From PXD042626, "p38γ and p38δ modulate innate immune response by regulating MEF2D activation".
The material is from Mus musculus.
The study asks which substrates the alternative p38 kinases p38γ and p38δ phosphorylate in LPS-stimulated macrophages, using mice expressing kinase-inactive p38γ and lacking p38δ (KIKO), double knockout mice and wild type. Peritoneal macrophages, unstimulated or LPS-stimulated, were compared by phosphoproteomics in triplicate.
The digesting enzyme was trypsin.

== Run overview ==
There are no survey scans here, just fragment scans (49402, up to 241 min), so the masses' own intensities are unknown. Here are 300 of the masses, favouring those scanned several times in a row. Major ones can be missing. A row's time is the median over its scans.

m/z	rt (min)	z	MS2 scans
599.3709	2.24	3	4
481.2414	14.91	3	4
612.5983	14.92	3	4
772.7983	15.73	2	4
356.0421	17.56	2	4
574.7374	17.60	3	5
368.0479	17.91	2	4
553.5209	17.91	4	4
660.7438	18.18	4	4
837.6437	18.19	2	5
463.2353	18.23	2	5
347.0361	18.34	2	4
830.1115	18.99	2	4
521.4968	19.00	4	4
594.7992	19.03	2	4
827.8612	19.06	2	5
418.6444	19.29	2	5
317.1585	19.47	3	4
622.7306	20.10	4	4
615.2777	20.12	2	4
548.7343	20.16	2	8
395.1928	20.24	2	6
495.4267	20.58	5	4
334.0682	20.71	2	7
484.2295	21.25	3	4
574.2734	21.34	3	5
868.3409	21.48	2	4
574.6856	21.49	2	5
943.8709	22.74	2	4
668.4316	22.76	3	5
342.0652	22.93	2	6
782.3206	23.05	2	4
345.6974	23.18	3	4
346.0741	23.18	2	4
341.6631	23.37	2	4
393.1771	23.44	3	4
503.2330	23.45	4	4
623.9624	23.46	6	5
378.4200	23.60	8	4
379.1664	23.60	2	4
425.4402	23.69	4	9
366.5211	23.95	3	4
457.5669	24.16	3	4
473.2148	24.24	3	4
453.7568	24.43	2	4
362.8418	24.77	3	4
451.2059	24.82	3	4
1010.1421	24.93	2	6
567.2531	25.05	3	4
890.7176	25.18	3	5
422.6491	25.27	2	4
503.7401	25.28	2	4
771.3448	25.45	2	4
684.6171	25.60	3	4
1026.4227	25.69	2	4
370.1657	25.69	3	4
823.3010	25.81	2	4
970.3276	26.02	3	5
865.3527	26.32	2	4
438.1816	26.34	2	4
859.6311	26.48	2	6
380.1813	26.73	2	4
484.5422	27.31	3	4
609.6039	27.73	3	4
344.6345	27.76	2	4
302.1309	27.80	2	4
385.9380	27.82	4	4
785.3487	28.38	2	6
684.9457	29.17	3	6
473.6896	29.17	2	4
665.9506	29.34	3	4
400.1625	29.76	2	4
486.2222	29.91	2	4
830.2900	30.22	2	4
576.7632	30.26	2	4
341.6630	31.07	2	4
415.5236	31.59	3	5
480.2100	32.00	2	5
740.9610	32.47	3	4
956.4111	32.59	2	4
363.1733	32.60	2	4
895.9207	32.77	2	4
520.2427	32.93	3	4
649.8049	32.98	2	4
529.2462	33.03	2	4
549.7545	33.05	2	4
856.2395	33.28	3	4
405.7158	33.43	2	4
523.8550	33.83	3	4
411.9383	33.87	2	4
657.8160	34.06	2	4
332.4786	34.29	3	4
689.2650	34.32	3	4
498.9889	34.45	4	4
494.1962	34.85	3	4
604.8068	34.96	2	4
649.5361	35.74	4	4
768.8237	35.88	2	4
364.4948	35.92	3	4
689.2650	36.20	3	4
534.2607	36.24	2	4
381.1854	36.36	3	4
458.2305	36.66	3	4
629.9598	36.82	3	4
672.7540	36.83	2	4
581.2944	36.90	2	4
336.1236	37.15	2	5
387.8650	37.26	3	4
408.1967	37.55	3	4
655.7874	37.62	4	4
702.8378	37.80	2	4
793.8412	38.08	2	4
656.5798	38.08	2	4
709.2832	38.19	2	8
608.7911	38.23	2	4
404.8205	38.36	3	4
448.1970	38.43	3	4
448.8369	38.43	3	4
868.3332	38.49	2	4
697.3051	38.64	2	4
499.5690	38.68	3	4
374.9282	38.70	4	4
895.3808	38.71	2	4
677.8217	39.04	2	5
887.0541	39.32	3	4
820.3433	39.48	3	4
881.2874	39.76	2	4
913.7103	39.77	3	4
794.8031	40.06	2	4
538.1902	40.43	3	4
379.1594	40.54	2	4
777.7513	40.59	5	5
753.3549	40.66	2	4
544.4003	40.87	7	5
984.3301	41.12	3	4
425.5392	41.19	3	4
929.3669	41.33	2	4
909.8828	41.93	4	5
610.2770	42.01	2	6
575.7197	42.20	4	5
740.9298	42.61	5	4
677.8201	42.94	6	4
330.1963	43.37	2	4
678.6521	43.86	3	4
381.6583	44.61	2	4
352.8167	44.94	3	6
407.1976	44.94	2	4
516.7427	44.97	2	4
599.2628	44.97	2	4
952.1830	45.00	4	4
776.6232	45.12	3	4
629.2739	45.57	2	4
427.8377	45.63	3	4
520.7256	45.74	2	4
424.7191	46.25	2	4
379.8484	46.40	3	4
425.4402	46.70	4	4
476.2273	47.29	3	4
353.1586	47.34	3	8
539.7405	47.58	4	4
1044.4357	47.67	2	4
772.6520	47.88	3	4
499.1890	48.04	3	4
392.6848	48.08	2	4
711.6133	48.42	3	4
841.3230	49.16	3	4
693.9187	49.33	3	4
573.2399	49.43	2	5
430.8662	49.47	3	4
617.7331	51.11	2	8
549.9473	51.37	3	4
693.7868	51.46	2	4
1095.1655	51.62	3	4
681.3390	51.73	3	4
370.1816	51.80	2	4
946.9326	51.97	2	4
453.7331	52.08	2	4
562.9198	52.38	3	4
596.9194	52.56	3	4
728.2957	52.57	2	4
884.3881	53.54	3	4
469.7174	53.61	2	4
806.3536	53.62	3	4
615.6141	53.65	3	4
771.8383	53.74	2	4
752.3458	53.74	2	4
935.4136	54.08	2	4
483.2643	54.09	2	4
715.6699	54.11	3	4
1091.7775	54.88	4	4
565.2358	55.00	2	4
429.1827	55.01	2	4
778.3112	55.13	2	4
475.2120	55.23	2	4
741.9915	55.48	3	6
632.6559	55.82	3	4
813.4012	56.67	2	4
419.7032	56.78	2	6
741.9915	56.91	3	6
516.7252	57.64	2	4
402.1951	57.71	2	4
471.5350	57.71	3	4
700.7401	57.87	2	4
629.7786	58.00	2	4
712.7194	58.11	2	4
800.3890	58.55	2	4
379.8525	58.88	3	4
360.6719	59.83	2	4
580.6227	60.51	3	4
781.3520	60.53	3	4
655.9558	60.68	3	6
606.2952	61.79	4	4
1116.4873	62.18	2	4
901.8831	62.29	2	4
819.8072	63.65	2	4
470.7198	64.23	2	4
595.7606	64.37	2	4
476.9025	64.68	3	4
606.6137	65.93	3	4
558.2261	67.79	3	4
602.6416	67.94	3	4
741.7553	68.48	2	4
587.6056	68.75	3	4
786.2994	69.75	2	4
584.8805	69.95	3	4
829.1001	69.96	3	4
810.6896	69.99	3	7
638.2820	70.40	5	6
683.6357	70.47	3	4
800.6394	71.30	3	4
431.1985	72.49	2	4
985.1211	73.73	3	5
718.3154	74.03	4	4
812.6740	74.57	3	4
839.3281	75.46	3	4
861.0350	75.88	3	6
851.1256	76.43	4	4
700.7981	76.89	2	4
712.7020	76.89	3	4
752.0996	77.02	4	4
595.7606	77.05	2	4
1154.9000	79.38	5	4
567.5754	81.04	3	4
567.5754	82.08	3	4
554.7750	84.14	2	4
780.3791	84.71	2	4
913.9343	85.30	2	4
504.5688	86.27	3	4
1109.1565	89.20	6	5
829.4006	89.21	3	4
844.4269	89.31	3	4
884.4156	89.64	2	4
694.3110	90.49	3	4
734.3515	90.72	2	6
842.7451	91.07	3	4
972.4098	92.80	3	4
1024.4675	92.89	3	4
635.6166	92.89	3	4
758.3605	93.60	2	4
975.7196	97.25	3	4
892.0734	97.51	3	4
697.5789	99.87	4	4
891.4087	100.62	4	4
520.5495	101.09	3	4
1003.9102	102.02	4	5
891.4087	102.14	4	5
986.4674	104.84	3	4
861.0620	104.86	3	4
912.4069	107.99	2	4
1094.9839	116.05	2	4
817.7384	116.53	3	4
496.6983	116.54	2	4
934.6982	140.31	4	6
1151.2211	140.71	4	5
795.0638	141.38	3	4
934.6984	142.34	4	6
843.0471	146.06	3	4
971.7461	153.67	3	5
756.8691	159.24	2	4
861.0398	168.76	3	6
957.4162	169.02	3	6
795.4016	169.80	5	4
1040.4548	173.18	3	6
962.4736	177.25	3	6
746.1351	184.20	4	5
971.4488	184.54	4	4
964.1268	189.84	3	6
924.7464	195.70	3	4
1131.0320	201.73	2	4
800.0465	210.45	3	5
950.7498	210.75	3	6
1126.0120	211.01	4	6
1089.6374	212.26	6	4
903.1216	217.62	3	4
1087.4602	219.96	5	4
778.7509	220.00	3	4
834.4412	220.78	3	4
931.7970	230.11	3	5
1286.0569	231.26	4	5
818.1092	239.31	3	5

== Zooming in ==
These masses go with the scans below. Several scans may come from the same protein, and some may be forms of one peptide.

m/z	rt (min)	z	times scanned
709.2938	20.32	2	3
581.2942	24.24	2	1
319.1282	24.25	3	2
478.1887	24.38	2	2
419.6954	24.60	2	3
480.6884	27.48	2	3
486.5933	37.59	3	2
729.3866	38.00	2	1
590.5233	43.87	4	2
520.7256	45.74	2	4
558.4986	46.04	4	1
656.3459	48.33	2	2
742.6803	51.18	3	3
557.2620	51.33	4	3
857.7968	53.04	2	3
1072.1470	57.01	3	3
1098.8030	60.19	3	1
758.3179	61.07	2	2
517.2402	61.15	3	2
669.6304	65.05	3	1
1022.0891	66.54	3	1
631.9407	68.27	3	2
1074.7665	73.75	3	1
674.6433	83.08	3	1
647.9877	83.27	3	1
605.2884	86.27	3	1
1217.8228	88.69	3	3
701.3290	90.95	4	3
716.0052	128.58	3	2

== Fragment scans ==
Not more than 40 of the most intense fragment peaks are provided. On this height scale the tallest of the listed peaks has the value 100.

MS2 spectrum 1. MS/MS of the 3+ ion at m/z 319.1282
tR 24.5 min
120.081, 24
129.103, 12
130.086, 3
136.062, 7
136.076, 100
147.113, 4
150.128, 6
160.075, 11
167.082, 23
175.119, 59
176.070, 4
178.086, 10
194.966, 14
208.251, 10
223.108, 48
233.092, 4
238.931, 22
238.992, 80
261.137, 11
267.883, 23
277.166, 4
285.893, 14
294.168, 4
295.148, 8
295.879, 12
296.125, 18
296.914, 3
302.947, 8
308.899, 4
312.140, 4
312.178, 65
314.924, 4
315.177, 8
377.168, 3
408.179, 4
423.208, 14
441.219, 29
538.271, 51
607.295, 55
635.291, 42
Suggested sequence: SYS(ph)PEHR
ID confidence: 0.80
Lower-ranked matches: S(ph)YSPEHR, probability 0.20
Source protein: Elongin-A (Eloa, Q8CB77)
Labelled peaks, assuming the first: 136.076 Y immonium, 175.119 y1, 223.108 a2, 233.092 b2-H2O, 294.168 y2-H2O, 295.148 y2-NH3, 312.178 y2, 423.208 y3-H2O, 441.219 y3, 538.271 y4, 607.295 y5-H3PO4

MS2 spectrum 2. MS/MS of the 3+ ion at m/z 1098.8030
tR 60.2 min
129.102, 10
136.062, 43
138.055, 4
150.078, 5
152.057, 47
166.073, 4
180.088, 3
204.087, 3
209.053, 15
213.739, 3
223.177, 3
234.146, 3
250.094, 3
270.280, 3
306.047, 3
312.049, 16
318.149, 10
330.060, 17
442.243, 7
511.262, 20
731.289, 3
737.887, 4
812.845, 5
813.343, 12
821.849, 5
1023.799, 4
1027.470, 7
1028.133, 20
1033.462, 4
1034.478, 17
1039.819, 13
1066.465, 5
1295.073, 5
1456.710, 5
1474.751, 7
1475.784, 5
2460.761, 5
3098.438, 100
Suggested sequence: GLRDS(ph)PSSSEDREEDEPSSRPVTS(ph)QTASK
ID confidence: 0.10
Lower-ranked matches: GLRDS(ph)PS(ph)SSEDREEDEPSSRPVTSQTASK, probability 0.10; GLRDS(ph)PSS(ph)SEDREEDEPSSRPVTSQTASK, probability 0.05; GLRDS(ph)PSSS(ph)EDREEDEPSSRPVTSQTASK, probability 0.05
Source protein: Torsin-1A-interacting protein 1 (Tor1aip1, Q921T2), if the peptide is right
Labelled peaks, assuming the first: 129.102 y1-H2O, 234.146 y2, 442.243 b4, 511.262 b5-H3PO4, 821.849 b15-H3PO4²⁺, 1033.462 y18-H2O²⁺, 1295.073 y23²⁺, 1456.710 y14-H3PO4

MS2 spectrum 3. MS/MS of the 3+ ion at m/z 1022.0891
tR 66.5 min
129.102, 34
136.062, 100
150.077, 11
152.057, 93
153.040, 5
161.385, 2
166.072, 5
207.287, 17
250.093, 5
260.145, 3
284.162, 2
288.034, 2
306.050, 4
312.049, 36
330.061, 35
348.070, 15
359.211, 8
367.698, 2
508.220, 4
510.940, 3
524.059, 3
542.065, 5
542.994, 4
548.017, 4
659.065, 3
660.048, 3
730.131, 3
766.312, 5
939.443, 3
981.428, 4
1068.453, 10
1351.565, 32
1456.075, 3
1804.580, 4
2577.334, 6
Suggested sequence: MKVENDENNETLS(ph)EPGESSKEENC(cam)SK
ID confidence: 0.65
Lower-ranked matches: MKVENDENNET(ph)LSEPGESSKEENC(cam)SK, probability 0.25
Source protein: Swi5-dependent recombination DNA repair protein 1 homolog (Sfr1, Q8BP27)
Labelled peaks, assuming the first: 129.102 y1-H2O, 260.145 b2, 359.211 b3, 508.220 y4, 766.312 y6, 981.428 y8, 1068.453 y9, 1351.565 y12

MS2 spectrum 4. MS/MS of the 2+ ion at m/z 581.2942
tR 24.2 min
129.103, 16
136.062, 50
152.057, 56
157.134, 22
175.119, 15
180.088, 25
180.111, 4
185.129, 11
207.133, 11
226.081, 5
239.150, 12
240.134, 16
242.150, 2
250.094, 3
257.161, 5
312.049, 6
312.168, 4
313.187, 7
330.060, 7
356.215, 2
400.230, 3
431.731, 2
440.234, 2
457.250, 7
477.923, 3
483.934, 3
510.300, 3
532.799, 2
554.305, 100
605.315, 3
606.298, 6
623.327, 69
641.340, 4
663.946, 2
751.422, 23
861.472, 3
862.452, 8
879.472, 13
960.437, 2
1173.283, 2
Suggested sequence: ALQKS(ph)PGPQR
ID confidence: 0.99
Lower-ranked matches: none
Source protein: Serine/threonine-protein kinase B-raf (Braf, P28028)
Labelled peaks: 157.134 a2, 175.119 y1, 185.129 b2, 242.150 int. LQ, 257.161 int. QK, 312.168 y6-H3PO4²⁺, 313.187 b3, 400.230 y3, 457.250 y4, 510.300 b5-H3PO4, 554.305 y5, 623.327 y6-H3PO4, 751.422 y7-H3PO4, 879.472 y8-H3PO4, 960.437 y8-NH3

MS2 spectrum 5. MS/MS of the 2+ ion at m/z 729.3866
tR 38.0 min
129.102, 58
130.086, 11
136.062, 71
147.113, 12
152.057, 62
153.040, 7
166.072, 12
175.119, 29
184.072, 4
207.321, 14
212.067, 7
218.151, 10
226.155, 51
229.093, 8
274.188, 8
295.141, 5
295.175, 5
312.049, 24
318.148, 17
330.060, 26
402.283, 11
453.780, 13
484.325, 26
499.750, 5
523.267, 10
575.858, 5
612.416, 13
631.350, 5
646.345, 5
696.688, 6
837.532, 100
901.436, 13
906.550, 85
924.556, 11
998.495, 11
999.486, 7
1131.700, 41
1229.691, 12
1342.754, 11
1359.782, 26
Suggested sequence: NNPKS(ph)PQKPIVR
ID confidence: 0.99
Lower-ranked matches: none
Source protein: Serine/threonine-protein kinase B-raf (Braf, P28028)
Labelled peaks: 175.119 y1, 212.067 b2-NH3, 226.155 int. PK, 229.093 b2, 274.188 y2, 453.780 y8-H3PO4²⁺, 484.325 y4, 523.267 b5-H3PO4, 612.416 y5, 837.532 y7, 906.550 y8-H3PO4, 1131.700 y10-H3PO4

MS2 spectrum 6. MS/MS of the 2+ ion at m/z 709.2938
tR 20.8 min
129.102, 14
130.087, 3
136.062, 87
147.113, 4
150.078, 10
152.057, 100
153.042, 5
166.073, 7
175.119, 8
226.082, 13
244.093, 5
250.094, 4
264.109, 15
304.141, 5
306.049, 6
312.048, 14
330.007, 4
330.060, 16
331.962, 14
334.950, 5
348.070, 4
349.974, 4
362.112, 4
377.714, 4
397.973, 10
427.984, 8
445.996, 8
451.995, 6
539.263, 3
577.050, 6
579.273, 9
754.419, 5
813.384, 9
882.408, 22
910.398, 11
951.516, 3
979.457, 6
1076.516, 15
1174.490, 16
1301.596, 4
Suggested sequence: ENPPS(ph)PHSNSSGK
ID confidence: 0.99
Lower-ranked matches: none
Source protein: Swi5-dependent recombination DNA repair protein 1 homolog (Sfr1, Q8BP27)
Labelled peaks: 129.102 y1-H2O, 130.087 y1-NH3, 147.113 y1, 226.082 b2-H2O, 244.093 b2, 362.112 int. PPS(ph), 579.273 y6, 813.384 y8, 882.408 y9-H3PO4, 979.457 y10-H3PO4, 1076.516 y11-H3PO4, 1174.490 y11

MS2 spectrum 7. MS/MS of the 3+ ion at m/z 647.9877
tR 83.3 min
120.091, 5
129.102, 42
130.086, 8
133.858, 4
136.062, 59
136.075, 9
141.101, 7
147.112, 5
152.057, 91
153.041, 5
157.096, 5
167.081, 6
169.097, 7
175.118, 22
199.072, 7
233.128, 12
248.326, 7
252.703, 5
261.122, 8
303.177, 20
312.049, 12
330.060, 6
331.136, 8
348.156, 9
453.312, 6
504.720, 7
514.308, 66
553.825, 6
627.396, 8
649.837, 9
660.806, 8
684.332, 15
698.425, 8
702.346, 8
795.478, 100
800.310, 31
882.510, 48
Suggested sequence: KSS(ph)SSSGVPYSPAIPNKR
ID confidence: 0.20
Lower-ranked matches: KS(ph)SSSSGVPYSPAIPNKR, probability 0.20; KSSS(ph)SSGVPYSPAIPNKR, probability 0.15; KSSSS(ph)SGVPYSPAIPNKR, probability 0.15
Source protein: Exocyst complex component 7 (Exoc7, O35250), if the peptide is right
Labelled peaks, assuming the first: 129.102 int. GV-CO, 136.075 Y immonium, 141.101 int. PA-CO, 157.096 int. GV, 169.097 int. PA, 175.118 y1, 233.128 int. PY-CO, 261.122 int. PY, 348.156 int. PYS, 514.308 y4, 627.396 y5, 698.425 y6, 702.346 b8-H3PO4, 795.478 y7, 800.310 b8, 882.510 y8

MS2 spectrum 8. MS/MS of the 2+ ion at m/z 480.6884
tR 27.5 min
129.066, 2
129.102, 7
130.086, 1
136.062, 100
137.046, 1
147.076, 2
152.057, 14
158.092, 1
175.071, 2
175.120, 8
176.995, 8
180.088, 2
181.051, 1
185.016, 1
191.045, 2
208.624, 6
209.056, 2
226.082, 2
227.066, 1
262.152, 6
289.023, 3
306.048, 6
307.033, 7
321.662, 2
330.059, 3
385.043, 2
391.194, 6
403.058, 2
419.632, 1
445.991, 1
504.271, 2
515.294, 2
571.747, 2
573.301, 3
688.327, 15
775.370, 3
Suggested sequence: SSDS(ph)LESR
ID confidence: 0.99
Lower-ranked matches: none
Source protein: Torsin-1A-interacting protein 1 (Tor1aip1, Q921T2)
Labelled peaks: 147.076 a2, 158.092 y1-NH3, 175.071 b2, 175.120 y1, 262.152 y2, 391.194 y3, 573.301 y5-H3PO4, 688.327 y6-H3PO4

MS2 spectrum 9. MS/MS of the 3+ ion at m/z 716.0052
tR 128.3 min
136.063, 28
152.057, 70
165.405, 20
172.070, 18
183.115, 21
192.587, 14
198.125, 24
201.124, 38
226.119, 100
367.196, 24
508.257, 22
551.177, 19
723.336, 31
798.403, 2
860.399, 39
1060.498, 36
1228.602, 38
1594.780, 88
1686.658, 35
Suggested sequence: DLPQPSLS(ph)PASLHSQGFER
ID confidence: 0.65
Lower-ranked matches: DLPQPS(ph)LSPASLHSQGFER, probability 0.25
Source protein: Oxysterol-binding protein-related protein 8 (Osbpl8, B9EJ86)
Labelled peaks, assuming the first: 201.124 a2, 226.119 y3²⁺, 508.257 y4, 723.336 y6, 860.399 y7, 1060.498 y9, 1228.602 y11, 1594.780 y15-H3PO4

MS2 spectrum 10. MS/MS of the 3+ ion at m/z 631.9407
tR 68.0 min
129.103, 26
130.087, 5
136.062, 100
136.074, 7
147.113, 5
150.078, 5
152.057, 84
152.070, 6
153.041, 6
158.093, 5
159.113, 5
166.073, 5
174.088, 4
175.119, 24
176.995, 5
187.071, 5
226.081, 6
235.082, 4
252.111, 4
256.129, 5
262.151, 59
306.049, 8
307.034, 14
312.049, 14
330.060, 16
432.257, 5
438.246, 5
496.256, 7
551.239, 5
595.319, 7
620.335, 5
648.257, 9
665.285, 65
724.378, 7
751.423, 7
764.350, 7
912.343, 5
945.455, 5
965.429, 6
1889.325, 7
Suggested sequence: KSSVC(cam)S(ph)SLNSVNSSDSR
ID confidence: 0.25
Lower-ranked matches: KSSVC(cam)SS(ph)LNSVNSSDSR, probability 0.25; KS(ph)SVC(cam)SSLNSVNSSDSR, probability 0.20; KSS(ph)VC(cam)SSLNSVNSSDSR, probability 0.20
Source protein: Protein MTSS 1 (Mtss1, Q8R1S4)
Labelled peaks, assuming the first: 158.093 y1-NH3, 175.119 y1, 262.151 y2, 551.239 y5, 648.257 y6-NH3, 665.285 y6, 764.350 y7, 912.343 b8-NH3, 945.455 b9-H3PO4, 965.429 y9

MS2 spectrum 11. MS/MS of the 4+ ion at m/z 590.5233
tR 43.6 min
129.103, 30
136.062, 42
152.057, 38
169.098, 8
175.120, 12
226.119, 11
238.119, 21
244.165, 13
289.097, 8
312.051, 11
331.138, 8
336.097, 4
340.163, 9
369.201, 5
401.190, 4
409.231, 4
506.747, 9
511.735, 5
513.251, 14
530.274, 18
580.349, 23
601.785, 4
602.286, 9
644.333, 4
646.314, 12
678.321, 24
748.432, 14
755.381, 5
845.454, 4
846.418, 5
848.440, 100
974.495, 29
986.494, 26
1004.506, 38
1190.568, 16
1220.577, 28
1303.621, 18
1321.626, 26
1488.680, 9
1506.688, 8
Suggested sequence: KLC(cam)QPQNATTDSS(ph)PPREHGR
ID confidence: 0.70
Lower-ranked matches: KLC(cam)QPQNATTDS(ph)SPPREHGR, probability 0.15; KLC(cam)QPQNATT(ph)DSSPPREHGR, probability 0.05
Source protein: RNA polymerase II elongation factor ELL (Ell, O08856)
Labelled peaks, assuming the first: 175.120 y1, 340.163 int. PQN, 369.201 y3, 513.251 b4-NH3, 530.274 b4, 755.381 b6, 848.440 y7, 1004.506 y9-H3PO4, 1220.577 y11-H3PO4, 1321.626 y12-H3PO4, 1506.688 y14-H3PO4

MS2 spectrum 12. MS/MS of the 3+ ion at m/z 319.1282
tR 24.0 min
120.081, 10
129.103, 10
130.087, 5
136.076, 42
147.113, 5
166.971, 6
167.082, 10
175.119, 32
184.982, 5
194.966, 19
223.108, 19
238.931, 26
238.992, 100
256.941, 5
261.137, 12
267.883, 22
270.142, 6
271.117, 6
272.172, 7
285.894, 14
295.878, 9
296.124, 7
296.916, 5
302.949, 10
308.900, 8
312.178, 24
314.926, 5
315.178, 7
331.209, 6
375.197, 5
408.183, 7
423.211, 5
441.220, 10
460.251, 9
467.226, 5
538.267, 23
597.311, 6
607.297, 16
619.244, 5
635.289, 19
Suggested sequence: SYS(ph)PEHR
ID confidence: 0.90
Lower-ranked matches: S(ph)YSPEHR, probability 0.05
Source protein: Elongin-A (Eloa, Q8CB77)
Labelled peaks, assuming the first: 136.076 Y immonium, 175.119 y1, 223.108 a2, 312.178 y2, 423.211 y3-H2O, 441.220 y3, 538.267 y4, 607.297 y5-H3PO4

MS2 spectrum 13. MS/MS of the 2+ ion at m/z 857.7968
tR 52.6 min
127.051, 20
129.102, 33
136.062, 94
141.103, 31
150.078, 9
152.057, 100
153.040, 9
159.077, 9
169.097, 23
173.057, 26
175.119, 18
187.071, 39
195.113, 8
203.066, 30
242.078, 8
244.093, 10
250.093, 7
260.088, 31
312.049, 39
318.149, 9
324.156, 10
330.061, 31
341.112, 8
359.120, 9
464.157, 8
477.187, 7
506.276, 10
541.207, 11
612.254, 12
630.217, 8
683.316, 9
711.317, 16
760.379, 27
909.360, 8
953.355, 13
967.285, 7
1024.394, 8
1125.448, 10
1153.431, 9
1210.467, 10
Suggested sequence: APPEGC(cam)VS(ph)EDEGEGDS
ID confidence: 0.85
Lower-ranked matches: none
Source protein: TBC1 domain family member 2A (Tbc1d2, B1AVH7)
Labelled peaks: 141.103 a2, 169.097 b2, 203.066 y2-H2O, 244.093 int. GEG, 260.088 y3-H2O, 324.156 int. PPE, 359.120 int. GEGD, 464.157 y5, 541.207 int. PPEGC(cam), 612.254 b6, 683.316 a7, 711.317 b7, 909.360 b9-H3PO4, 1024.394 b10-H3PO4, 1153.431 b11-H3PO4, 1210.467 b12-H3PO4

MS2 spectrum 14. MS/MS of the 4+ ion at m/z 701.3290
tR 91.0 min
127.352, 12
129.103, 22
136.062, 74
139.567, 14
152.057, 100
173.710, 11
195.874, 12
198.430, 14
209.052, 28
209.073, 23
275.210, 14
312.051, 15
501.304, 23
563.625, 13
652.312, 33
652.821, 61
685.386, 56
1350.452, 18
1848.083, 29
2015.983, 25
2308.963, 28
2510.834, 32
Suggested sequence: HIKEEPLS(ph)EEEPC(cam)TSTAVPSPEKK
ID confidence: 0.50
Lower-ranked matches: none
Source protein: Nucleolar protein 58 (Nop58, Q6DFW4), if the peptide is right
Labelled peaks: 129.103 y1-H2O, 275.210 y2, 501.304 y4, 652.312 b11-H3PO4²⁺, 652.821 y12²⁺, 685.386 y6

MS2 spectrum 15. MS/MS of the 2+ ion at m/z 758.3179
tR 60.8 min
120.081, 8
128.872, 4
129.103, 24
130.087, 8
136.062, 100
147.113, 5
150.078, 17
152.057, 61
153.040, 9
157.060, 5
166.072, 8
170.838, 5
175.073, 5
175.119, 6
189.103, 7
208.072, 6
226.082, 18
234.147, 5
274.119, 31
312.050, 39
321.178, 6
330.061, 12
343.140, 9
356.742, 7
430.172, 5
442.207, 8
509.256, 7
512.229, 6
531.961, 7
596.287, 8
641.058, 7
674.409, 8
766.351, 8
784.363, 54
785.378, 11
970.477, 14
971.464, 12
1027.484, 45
Suggested sequence: SSS(ph)FGSVSTSSTSSK
ID confidence: 0.45
Lower-ranked matches: SS(ph)SFGSVSTSSTSSK, probability 0.40; S(ph)SSFGSVSTSSTSSK, probability 0.15
Source protein: Sorting nexin-16 (Snx16, Q8C080)
Labelled peaks, assuming the first: 120.081 F immonium, 129.103 y1-H2O, 130.087 y1-NH3, 147.113 y1, 157.060 b2-H2O, 175.073 b2, 234.147 y2, 321.178 y3, 509.256 y5, 596.287 y6, 766.351 y8-H2O, 784.363 y8, 970.477 y10, 1027.484 y11

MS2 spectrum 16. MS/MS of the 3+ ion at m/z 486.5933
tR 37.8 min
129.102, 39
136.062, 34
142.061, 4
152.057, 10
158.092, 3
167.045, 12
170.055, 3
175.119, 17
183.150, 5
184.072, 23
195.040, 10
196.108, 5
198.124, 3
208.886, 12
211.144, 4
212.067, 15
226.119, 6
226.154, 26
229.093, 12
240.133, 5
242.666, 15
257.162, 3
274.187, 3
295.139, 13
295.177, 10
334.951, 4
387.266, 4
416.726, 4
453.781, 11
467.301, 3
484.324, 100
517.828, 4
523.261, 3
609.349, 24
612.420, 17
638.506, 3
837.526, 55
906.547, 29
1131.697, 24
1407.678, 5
Same neutral mass as scan 5, in a different charge state and at about the same time. Recurring here: scan 5's b2, y1, y2, y4, y5 and y7.
Suggested sequence: NNPKS(ph)PQKPIVR
ID confidence: 0.99
Lower-ranked matches: none
Source protein: Serine/threonine-protein kinase B-raf (Braf, P28028)
Labelled peaks: 158.092 y1-NH3, 175.119 y1, 183.150 int. PI-CO, 198.124 int. PQ-CO, 211.144 int. PI, 212.067 b2-NH3, 226.119 int. PQ, 226.154 int. PK, 229.093 b2, 242.666 y4²⁺, 257.162 y2-NH3, 274.187 y2, 387.266 y3, 453.781 y8-H3PO4²⁺, 467.301 y4-NH3, 484.324 y4, 517.828 y9-H3PO4²⁺, 523.261 b5-H3PO4, 612.420 y5, 837.526 y7, 906.547 y8-H3PO4, 1131.697 y10-H3PO4

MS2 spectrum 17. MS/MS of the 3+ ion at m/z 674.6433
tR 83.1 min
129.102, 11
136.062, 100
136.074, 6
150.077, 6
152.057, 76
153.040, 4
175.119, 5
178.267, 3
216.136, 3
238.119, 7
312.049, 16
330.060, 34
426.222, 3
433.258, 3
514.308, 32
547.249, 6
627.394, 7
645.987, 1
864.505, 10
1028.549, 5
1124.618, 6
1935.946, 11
Suggested sequence: KSS(ph)SSSGVPYS(ph)PAIPNKR
ID confidence: 0.25
Lower-ranked matches: KSSS(ph)SSGVPYS(ph)PAIPNKR, probability 0.25; KSSSS(ph)SGVPYS(ph)PAIPNKR, probability 0.20; KSSSSS(ph)GVPYS(ph)PAIPNKR, probability 0.20
Source protein: Exocyst complex component 7 (Exoc7, O35250)
Labelled peaks, assuming the first: 136.074 Y immonium, 175.119 y1, 216.136 b2, 514.308 y4, 627.394 y5, 864.505 y8-H3PO4, 1124.618 y10-H3PO4

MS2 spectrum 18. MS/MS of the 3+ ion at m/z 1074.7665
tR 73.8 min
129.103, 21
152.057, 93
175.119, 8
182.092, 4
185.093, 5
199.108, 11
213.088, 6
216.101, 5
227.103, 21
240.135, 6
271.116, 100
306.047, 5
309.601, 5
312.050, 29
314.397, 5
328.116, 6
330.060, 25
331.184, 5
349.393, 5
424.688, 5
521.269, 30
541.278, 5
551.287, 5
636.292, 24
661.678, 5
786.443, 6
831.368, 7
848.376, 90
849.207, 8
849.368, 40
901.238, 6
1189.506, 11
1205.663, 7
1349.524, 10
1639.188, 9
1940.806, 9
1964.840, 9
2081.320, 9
Suggested sequence: LEKQNST(ph)PESDYDNTAC(cam)DPEPDDTGSTR
ID confidence: 0.25
Lower-ranked matches: LEKQNS(ph)TPESDYDNTAC(cam)DPEPDDTGSTR, probability 0.15; LEKQNSTPESDY(ph)DNTAC(cam)DPEPDDTGSTR, probability 0.05; LEKQNSTPES(ph)DYDNTAC(cam)DPEPDDTGSTR, probability 0.05
Source protein: ARF GTPase-activating protein GIT2 (Git2, Q9JLQ2), if the peptide is right
Labelled peaks, assuming the first: 175.119 y1, 328.116 int. PDD, 424.688 y8²⁺, 521.269 y5, 636.292 y6, 848.376 y8, 1189.506 y11, 1349.524 y12

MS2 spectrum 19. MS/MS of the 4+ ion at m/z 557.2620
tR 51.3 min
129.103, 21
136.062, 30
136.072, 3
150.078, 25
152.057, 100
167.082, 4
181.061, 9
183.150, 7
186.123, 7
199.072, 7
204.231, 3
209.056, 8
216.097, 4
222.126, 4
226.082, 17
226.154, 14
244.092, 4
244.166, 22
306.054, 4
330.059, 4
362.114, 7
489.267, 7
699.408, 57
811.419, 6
Suggested sequence: ENPPS(ph)PHSNSSGKQPLSGTPK
ID confidence: 0.75
Lower-ranked matches: none
Source protein: Swi5-dependent recombination DNA repair protein 1 homolog (Sfr1, Q8BP27), if the peptide is right
Labelled peaks: 129.103 y1-H2O, 216.097 a2, 226.082 b2-H2O, 226.154 y2-H2O, 244.092 b2, 244.166 y2, 362.114 int. PPS(ph), 489.267 y5, 699.408 y7, 811.419 y16²⁺

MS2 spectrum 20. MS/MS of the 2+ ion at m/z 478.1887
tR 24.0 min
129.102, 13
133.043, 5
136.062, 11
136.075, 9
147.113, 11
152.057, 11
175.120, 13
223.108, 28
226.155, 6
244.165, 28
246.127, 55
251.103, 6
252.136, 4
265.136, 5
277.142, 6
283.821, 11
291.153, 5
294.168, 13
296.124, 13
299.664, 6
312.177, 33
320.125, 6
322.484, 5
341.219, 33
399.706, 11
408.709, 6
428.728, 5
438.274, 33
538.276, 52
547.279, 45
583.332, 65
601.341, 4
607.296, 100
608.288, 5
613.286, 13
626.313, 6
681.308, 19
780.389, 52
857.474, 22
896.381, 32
The same neutral mass as scan 12, in a different charge state and at about the same time. Shared peaks include that scan's y1, y2 and y4.
Suggested sequence: SYS(ph)PEHR
ID confidence: 0.95
Lower-ranked matches: none
Source protein: Elongin-A (Eloa, Q8CB77)
Labelled peaks: 136.075 Y immonium, 175.120 y1, 223.108 a2, 251.103 b2, 294.168 y2-H2O, 312.177 y2, 320.125 b3-H3PO4, 538.276 y4, 607.296 y5-H3PO4

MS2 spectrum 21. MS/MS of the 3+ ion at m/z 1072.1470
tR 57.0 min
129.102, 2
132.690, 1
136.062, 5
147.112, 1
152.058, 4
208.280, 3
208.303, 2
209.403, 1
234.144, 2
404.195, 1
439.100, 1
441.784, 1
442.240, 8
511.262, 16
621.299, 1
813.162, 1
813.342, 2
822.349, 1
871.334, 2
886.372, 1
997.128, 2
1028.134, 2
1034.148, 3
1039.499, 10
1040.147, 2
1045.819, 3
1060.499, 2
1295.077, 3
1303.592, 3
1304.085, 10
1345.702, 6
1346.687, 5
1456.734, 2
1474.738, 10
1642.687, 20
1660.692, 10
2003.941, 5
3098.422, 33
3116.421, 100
Suggested sequence: GLRDS(ph)PSSSEDREEDEPSSRPVTSQTASK
ID confidence: 0.90
Lower-ranked matches: none
Source protein: Torsin-1A-interacting protein 1 (Tor1aip1, Q921T2)
Labelled peaks: 129.102 y1-H2O, 147.112 y1, 234.144 y2, 442.240 b4, 511.262 b5-H3PO4, 886.372 b16-H3PO4²⁺, 1295.077 y24-NH3²⁺, 1303.592 y24²⁺, 1345.702 y13, 1456.734 y14-H2O, 1474.738 y14, 1642.687 b15-H3PO4, 2003.941 y18

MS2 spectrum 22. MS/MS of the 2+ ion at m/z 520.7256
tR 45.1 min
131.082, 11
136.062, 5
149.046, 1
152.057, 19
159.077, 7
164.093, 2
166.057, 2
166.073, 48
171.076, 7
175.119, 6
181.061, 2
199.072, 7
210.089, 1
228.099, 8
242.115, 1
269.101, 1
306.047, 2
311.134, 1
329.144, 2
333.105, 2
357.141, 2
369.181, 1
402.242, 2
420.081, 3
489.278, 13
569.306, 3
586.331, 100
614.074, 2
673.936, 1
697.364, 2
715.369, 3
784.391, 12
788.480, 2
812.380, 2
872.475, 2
Suggested sequence: SAS(ph)EPSLNR
ID confidence: 0.98
Lower-ranked matches: none
Source protein: Serine/threonine-protein kinase B-raf (Braf, P28028)
Labelled peaks: 131.082 a2, 159.077 b2, 175.119 y1, 228.099 b3-H3PO4, 357.141 b4-H3PO4, 402.242 y3, 489.278 y4, 569.306 y5-NH3, 586.331 y5, 697.364 y6-H2O, 715.369 y6, 784.391 y7-H3PO4

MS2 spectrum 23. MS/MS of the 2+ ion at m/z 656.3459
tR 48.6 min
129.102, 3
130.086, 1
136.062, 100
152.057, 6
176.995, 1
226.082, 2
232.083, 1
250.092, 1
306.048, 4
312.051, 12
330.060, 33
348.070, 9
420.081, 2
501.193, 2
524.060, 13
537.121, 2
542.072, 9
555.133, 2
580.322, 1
Suggested sequence: unknown

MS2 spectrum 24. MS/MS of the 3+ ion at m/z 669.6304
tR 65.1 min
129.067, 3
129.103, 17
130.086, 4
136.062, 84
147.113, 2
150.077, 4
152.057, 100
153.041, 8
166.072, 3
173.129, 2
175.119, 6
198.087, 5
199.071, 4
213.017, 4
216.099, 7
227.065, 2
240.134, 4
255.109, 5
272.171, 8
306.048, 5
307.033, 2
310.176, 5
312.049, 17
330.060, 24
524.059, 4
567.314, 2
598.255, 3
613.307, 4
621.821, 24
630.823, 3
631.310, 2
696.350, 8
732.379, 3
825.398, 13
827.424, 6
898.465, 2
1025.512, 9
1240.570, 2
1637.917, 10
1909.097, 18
Suggested sequence: TNS(ph)QGQASQSLEEEKYK
ID confidence: 0.55
Lower-ranked matches: TNSQGQAS(ph)QSLEEEKYK, probability 0.30
Source protein: Abscission/NoCut checkpoint regulator (Zfyve19, Q9DAZ9)
Labelled peaks, assuming the first: 129.103 y1-H2O, 130.086 y1-NH3, 147.113 y1, 198.087 b2-H2O, 199.071 b2-NH3, 216.099 b2, 310.176 y2, 567.314 y4, 598.255 b6-H3PO4, 696.350 y5, 825.398 y6, 1025.512 y8

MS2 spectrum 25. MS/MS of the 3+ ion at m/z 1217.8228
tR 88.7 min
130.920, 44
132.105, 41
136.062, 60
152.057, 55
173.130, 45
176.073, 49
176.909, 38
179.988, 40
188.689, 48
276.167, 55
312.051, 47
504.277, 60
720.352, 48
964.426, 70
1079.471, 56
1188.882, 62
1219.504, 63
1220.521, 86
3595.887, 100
Suggested sequence: TVSTQHSTESQDNDQPDYDSVAS(ph)DEDTDVETR
ID confidence: 0.55
Lower-ranked matches: none
Source protein: ARF GTPase-activating protein GIT2 (Git2, Q9JLQ2), if the peptide is right
Labelled peaks: 173.130 a2, 276.167 y2, 504.277 y4, 720.352 y6, 964.426 y8, 1219.504 y11-H3PO4

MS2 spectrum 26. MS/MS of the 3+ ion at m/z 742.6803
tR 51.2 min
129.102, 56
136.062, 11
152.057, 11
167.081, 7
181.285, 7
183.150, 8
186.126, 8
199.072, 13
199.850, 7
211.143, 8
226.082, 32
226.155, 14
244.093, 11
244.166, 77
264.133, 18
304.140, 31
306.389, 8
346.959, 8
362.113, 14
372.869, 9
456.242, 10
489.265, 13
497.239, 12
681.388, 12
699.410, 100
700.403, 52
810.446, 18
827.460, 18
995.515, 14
Suggested sequence: ENPPS(ph)PHSNSSGKQPLSGTPK
ID confidence: 0.60
Lower-ranked matches: ENPPSPHSNS(ph)SGKQPLSGTPK, probability 0.10; ENPPSPHSNSS(ph)GKQPLSGTPK, probability 0.10; ENPPSPHS(ph)NSSGKQPLSGTPK, probability 0.10
Source protein: Swi5-dependent recombination DNA repair protein 1 homolog (Sfr1, Q8BP27)
Labelled peaks, assuming the first: 129.102 y1-H2O, 183.150 int. PL-CO, 211.143 int. PL, 226.082 b2-H2O, 226.155 y2-H2O, 244.093 b2, 244.166 y2, 362.113 int. PPS(ph), 456.242 int. PLSGT, 489.265 y5, 681.388 y7-H2O, 699.410 y7, 810.446 y8-NH3, 827.460 y8

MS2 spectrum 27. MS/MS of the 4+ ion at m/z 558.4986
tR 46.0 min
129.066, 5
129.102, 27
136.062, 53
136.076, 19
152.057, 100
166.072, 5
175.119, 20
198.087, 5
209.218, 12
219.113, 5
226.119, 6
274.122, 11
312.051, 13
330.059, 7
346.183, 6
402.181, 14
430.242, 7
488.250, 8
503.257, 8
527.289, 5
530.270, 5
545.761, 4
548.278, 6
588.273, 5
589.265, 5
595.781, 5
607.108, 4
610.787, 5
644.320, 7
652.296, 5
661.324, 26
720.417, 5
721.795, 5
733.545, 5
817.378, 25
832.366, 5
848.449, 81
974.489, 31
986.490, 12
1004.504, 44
Suggested sequence: LC(cam)QPQNATTDSS(ph)PPREHGR
ID confidence: 0.65
Lower-ranked matches: LC(cam)QPQNATTDS(ph)SPPREHGR, probability 0.10
Source protein: RNA polymerase II elongation factor ELL (Ell, O08856), if the peptide is right
Labelled peaks, assuming the first: 175.119 y1, 274.122 b2, 402.181 b3, 610.787 y11-H3PO4²⁺, 661.324 y12-H3PO4²⁺, 848.449 y7, 1004.504 y9-H3PO4

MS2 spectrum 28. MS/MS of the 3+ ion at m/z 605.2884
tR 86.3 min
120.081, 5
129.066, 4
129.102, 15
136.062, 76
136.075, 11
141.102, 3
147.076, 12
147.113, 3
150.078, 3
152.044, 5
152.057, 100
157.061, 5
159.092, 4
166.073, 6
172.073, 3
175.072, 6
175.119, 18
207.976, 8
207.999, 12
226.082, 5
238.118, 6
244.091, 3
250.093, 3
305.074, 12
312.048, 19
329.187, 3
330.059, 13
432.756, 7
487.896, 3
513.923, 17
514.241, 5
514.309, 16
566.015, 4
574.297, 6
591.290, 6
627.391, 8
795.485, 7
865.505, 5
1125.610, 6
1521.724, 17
Suggested sequence: SSSSSGVPYS(ph)PAIPNKR
ID confidence: 0.75
Lower-ranked matches: none
Source protein: Exocyst complex component 7 (Exoc7, O35250), if the peptide is right
Labelled peaks: 136.075 Y immonium, 147.076 a2, 157.061 b2-H2O, 175.072 b2, 175.119 y1, 244.091 b3-H2O, 432.756 y8-H3PO4²⁺, 514.309 y4, 627.391 y5, 795.485 y7

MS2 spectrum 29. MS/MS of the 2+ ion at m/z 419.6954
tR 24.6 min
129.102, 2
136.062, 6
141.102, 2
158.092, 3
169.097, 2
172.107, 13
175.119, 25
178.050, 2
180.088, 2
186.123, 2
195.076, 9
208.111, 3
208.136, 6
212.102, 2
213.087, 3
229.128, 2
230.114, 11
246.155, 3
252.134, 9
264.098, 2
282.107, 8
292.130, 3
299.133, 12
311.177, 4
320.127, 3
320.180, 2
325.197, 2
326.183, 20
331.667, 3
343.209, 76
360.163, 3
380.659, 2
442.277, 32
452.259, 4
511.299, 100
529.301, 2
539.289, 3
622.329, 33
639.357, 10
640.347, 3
Suggested sequence: TQS(ph)VPAR
ID confidence: 0.99
Lower-ranked matches: none
Source protein: RAS protein activator like-3 (Rasal3, Q8C2K5)
Labelled peaks: 141.102 int. PA-CO, 158.092 y1-NH3, 169.097 int. PA, 175.119 y1, 212.102 b2-H2O, 213.087 b2-NH3, 229.128 y2-NH3, 230.114 b2, 246.155 y2, 299.133 b3-H3PO4, 320.180 y6-H3PO4²⁺, 325.197 y3-H2O, 326.183 y3-NH3, 343.209 y3, 360.163 y6-H2O²⁺, 442.277 y4, 511.299 y5-H3PO4, 639.357 y6-H3PO4

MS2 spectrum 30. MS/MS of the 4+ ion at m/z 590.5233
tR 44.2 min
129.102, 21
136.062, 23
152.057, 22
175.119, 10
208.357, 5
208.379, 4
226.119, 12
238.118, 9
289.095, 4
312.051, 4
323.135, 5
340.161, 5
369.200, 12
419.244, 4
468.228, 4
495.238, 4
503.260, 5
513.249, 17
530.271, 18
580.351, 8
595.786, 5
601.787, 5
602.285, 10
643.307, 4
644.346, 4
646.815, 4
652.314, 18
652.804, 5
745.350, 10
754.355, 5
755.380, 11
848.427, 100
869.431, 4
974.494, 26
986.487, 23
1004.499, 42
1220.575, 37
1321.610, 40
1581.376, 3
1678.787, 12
Suggested sequence: KLC(cam)QPQNATTDSS(ph)PPREHGR
ID confidence: 0.75
Lower-ranked matches: KLC(cam)QPQNATTDS(ph)SPPREHGR, probability 0.10
Source protein: RNA polymerase II elongation factor ELL (Ell, O08856)
Labelled peaks, assuming the first: 175.119 y1, 340.161 int. PQN, 369.200 y3, 513.249 b4-NH3, 530.271 b4, 755.380 b6, 869.431 b7, 1004.499 y9-H3PO4, 1220.575 y11-H3PO4

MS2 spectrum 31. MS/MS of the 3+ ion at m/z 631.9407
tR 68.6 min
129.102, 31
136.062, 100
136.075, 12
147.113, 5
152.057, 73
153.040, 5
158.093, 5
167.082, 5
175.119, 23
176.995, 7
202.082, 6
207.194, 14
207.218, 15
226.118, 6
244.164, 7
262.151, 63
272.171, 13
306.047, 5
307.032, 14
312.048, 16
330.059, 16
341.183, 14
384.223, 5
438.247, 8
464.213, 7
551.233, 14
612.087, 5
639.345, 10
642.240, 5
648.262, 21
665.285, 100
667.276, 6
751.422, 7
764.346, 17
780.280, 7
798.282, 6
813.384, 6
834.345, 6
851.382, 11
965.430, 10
Suggested sequence: KS(ph)SVC(cam)SSLNSVNSSDSR
ID confidence: 0.45
Lower-ranked matches: KSS(ph)VC(cam)SSLNSVNSSDSR, probability 0.40; KSSVC(cam)SS(ph)LNSVNSSDSR, probability 0.05; KSSVC(cam)S(ph)SLNSVNSSDSR, probability 0.05
Source protein: Protein MTSS 1 (Mtss1, Q8R1S4)
Labelled peaks, assuming the first: 158.093 y1-NH3, 175.119 y1, 202.082 int. NS, 262.151 y2, 384.223 b4-H3PO4, 464.213 y4, 551.233 y5, 642.240 b5, 648.262 y6-NH3, 665.285 y6, 764.346 y7, 798.282 b7-H2O, 834.345 y8-NH3, 851.382 y8, 965.430 y9

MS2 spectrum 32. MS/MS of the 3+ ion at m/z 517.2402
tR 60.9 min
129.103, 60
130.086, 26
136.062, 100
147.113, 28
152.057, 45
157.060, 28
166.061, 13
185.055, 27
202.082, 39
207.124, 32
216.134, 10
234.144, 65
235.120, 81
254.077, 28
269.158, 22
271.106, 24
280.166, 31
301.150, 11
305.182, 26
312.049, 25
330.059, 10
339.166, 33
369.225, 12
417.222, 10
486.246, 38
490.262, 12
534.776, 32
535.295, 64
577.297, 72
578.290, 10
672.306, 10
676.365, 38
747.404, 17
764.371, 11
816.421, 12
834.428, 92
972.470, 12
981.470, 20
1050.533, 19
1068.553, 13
Suggested sequence: SNS(ph)LPHSAVSNAASK
ID confidence: 0.98
Lower-ranked matches: none
Source protein: WD repeat-containing protein 20 (Wdr20, Q9D5R2)
Labelled peaks: 129.103 y1-H2O, 130.086 y1-NH3, 147.113 y1, 185.055 b2-NH3, 202.082 b2, 207.124 int. PH-CO, 216.134 y2-H2O, 234.144 y2, 235.120 int. PH, 271.106 b3-H3PO4, 301.150 int. VSN, 305.182 y3, 486.246 y10²⁺, 490.262 y5, 534.776 y11²⁺, 577.297 y6, 676.365 y7, 747.404 y8, 816.421 y9-H2O, 834.428 y9, 1050.533 y11-H2O, 1068.553 y11

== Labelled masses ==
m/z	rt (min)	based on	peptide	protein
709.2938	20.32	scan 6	ENPPS(ph)PHSNSSGK	Sfr1
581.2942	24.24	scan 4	ALQKS(ph)PGPQR	Braf
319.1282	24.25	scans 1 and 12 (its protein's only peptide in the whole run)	SYS(ph)PEHR (site uncertain)	Eloa (rests on one peptide)
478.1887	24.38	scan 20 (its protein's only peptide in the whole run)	SYS(ph)PEHR	Eloa (rests on one peptide)
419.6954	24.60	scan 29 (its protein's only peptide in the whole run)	TQS(ph)VPAR	Rasal3 (rests on one peptide)
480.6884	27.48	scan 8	SSDS(ph)LESR	Tor1aip1
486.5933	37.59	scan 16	NNPKS(ph)PQKPIVR	Braf
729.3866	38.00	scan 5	NNPKS(ph)PQKPIVR	Braf
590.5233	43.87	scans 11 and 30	KLC(cam)QPQNATTDSS(ph)PPREHGR (site uncertain)	Ell
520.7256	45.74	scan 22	SAS(ph)EPSLNR	Braf
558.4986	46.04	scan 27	LC(cam)QPQNATTDSS(ph)PPREHGR (uncertain)	Ell, if the peptide is right
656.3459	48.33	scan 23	no label	-
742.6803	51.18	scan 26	ENPPS(ph)PHSNSSGKQPLSGTPK (site uncertain)	Sfr1
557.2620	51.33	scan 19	ENPPS(ph)PHSNSSGKQPLSGTPK (uncertain)	Sfr1, if the peptide is right
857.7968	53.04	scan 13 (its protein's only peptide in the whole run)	APPEGC(cam)VS(ph)EDEGEGDS	Tbc1d2 (rests on one peptide)
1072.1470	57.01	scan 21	GLRDS(ph)PSSSEDREEDEPSSRPVTSQTASK	Tor1aip1
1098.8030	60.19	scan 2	GLRDS(ph)PSSSEDREEDEPSSRPVTS(ph)QTASK (only a guess)	Tor1aip1, if the peptide is right
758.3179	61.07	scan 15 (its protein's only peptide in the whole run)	SSS(ph)FGSVSTSSTSSK (site uncertain)	Snx16 (rests on one peptide)
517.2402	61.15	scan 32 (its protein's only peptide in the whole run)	SNS(ph)LPHSAVSNAASK	Wdr20 (rests on one peptide)
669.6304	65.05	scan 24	TNS(ph)QGQASQSLEEEKYK (site uncertain)	Zfyve19
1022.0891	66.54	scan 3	MKVENDENNETLS(ph)EPGESSKEENC(cam)SK (site uncertain)	Sfr1
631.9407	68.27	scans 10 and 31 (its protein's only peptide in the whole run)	KS(ph)SVC(cam)SSLNSVNSSDSR (site uncertain)	Mtss1 (rests on one peptide)
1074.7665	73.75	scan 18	LEKQNST(ph)PESDYDNTAC(cam)DPEPDDTGSTR (only a guess)	Git2, if the peptide is right
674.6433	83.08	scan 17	KSS(ph)SSSGVPYS(ph)PAIPNKR (site uncertain)	Exoc7
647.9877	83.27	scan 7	KSS(ph)SSSGVPYSPAIPNKR (only a guess)	Exoc7, if the peptide is right
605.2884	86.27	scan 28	SSSSSGVPYS(ph)PAIPNKR (uncertain)	Exoc7, if the peptide is right
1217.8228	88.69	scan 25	TVSTQHSTESQDNDQPDYDSVAS(ph)DEDTDVETR (uncertain)	Git2, if the peptide is right
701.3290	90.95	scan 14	HIKEEPLS(ph)EEEPC(cam)TSTAVPSPEKK (uncertain)	Nop58, if the peptide is right
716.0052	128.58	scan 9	DLPQPSLS(ph)PASLHSQGFER (site uncertain)	Osbpl8

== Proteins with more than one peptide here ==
- Scans 3, 6 and 26: 3 peptides of Swi5-dependent recombination DNA repair protein 1 homolog (Sfr1, Q8BP27). These scans cover residues 111-131 and 151-176 of its 319 residues. Scan 19 may belong here too.
- Scans 4, 5, 16 and 22: 3 peptides of Serine/threonine-protein kinase B-raf (Braf, P28028). These scans cover residues 131-142, 398-407 and 712-720 of its 751 residues.
- Scans 8 and 21: 2 peptides of Torsin-1A-interacting protein 1 (Tor1aip1, Q921T2). These scans cover residues 147-175 and 252-259 of its 595 residues. Scan 2 may belong here too.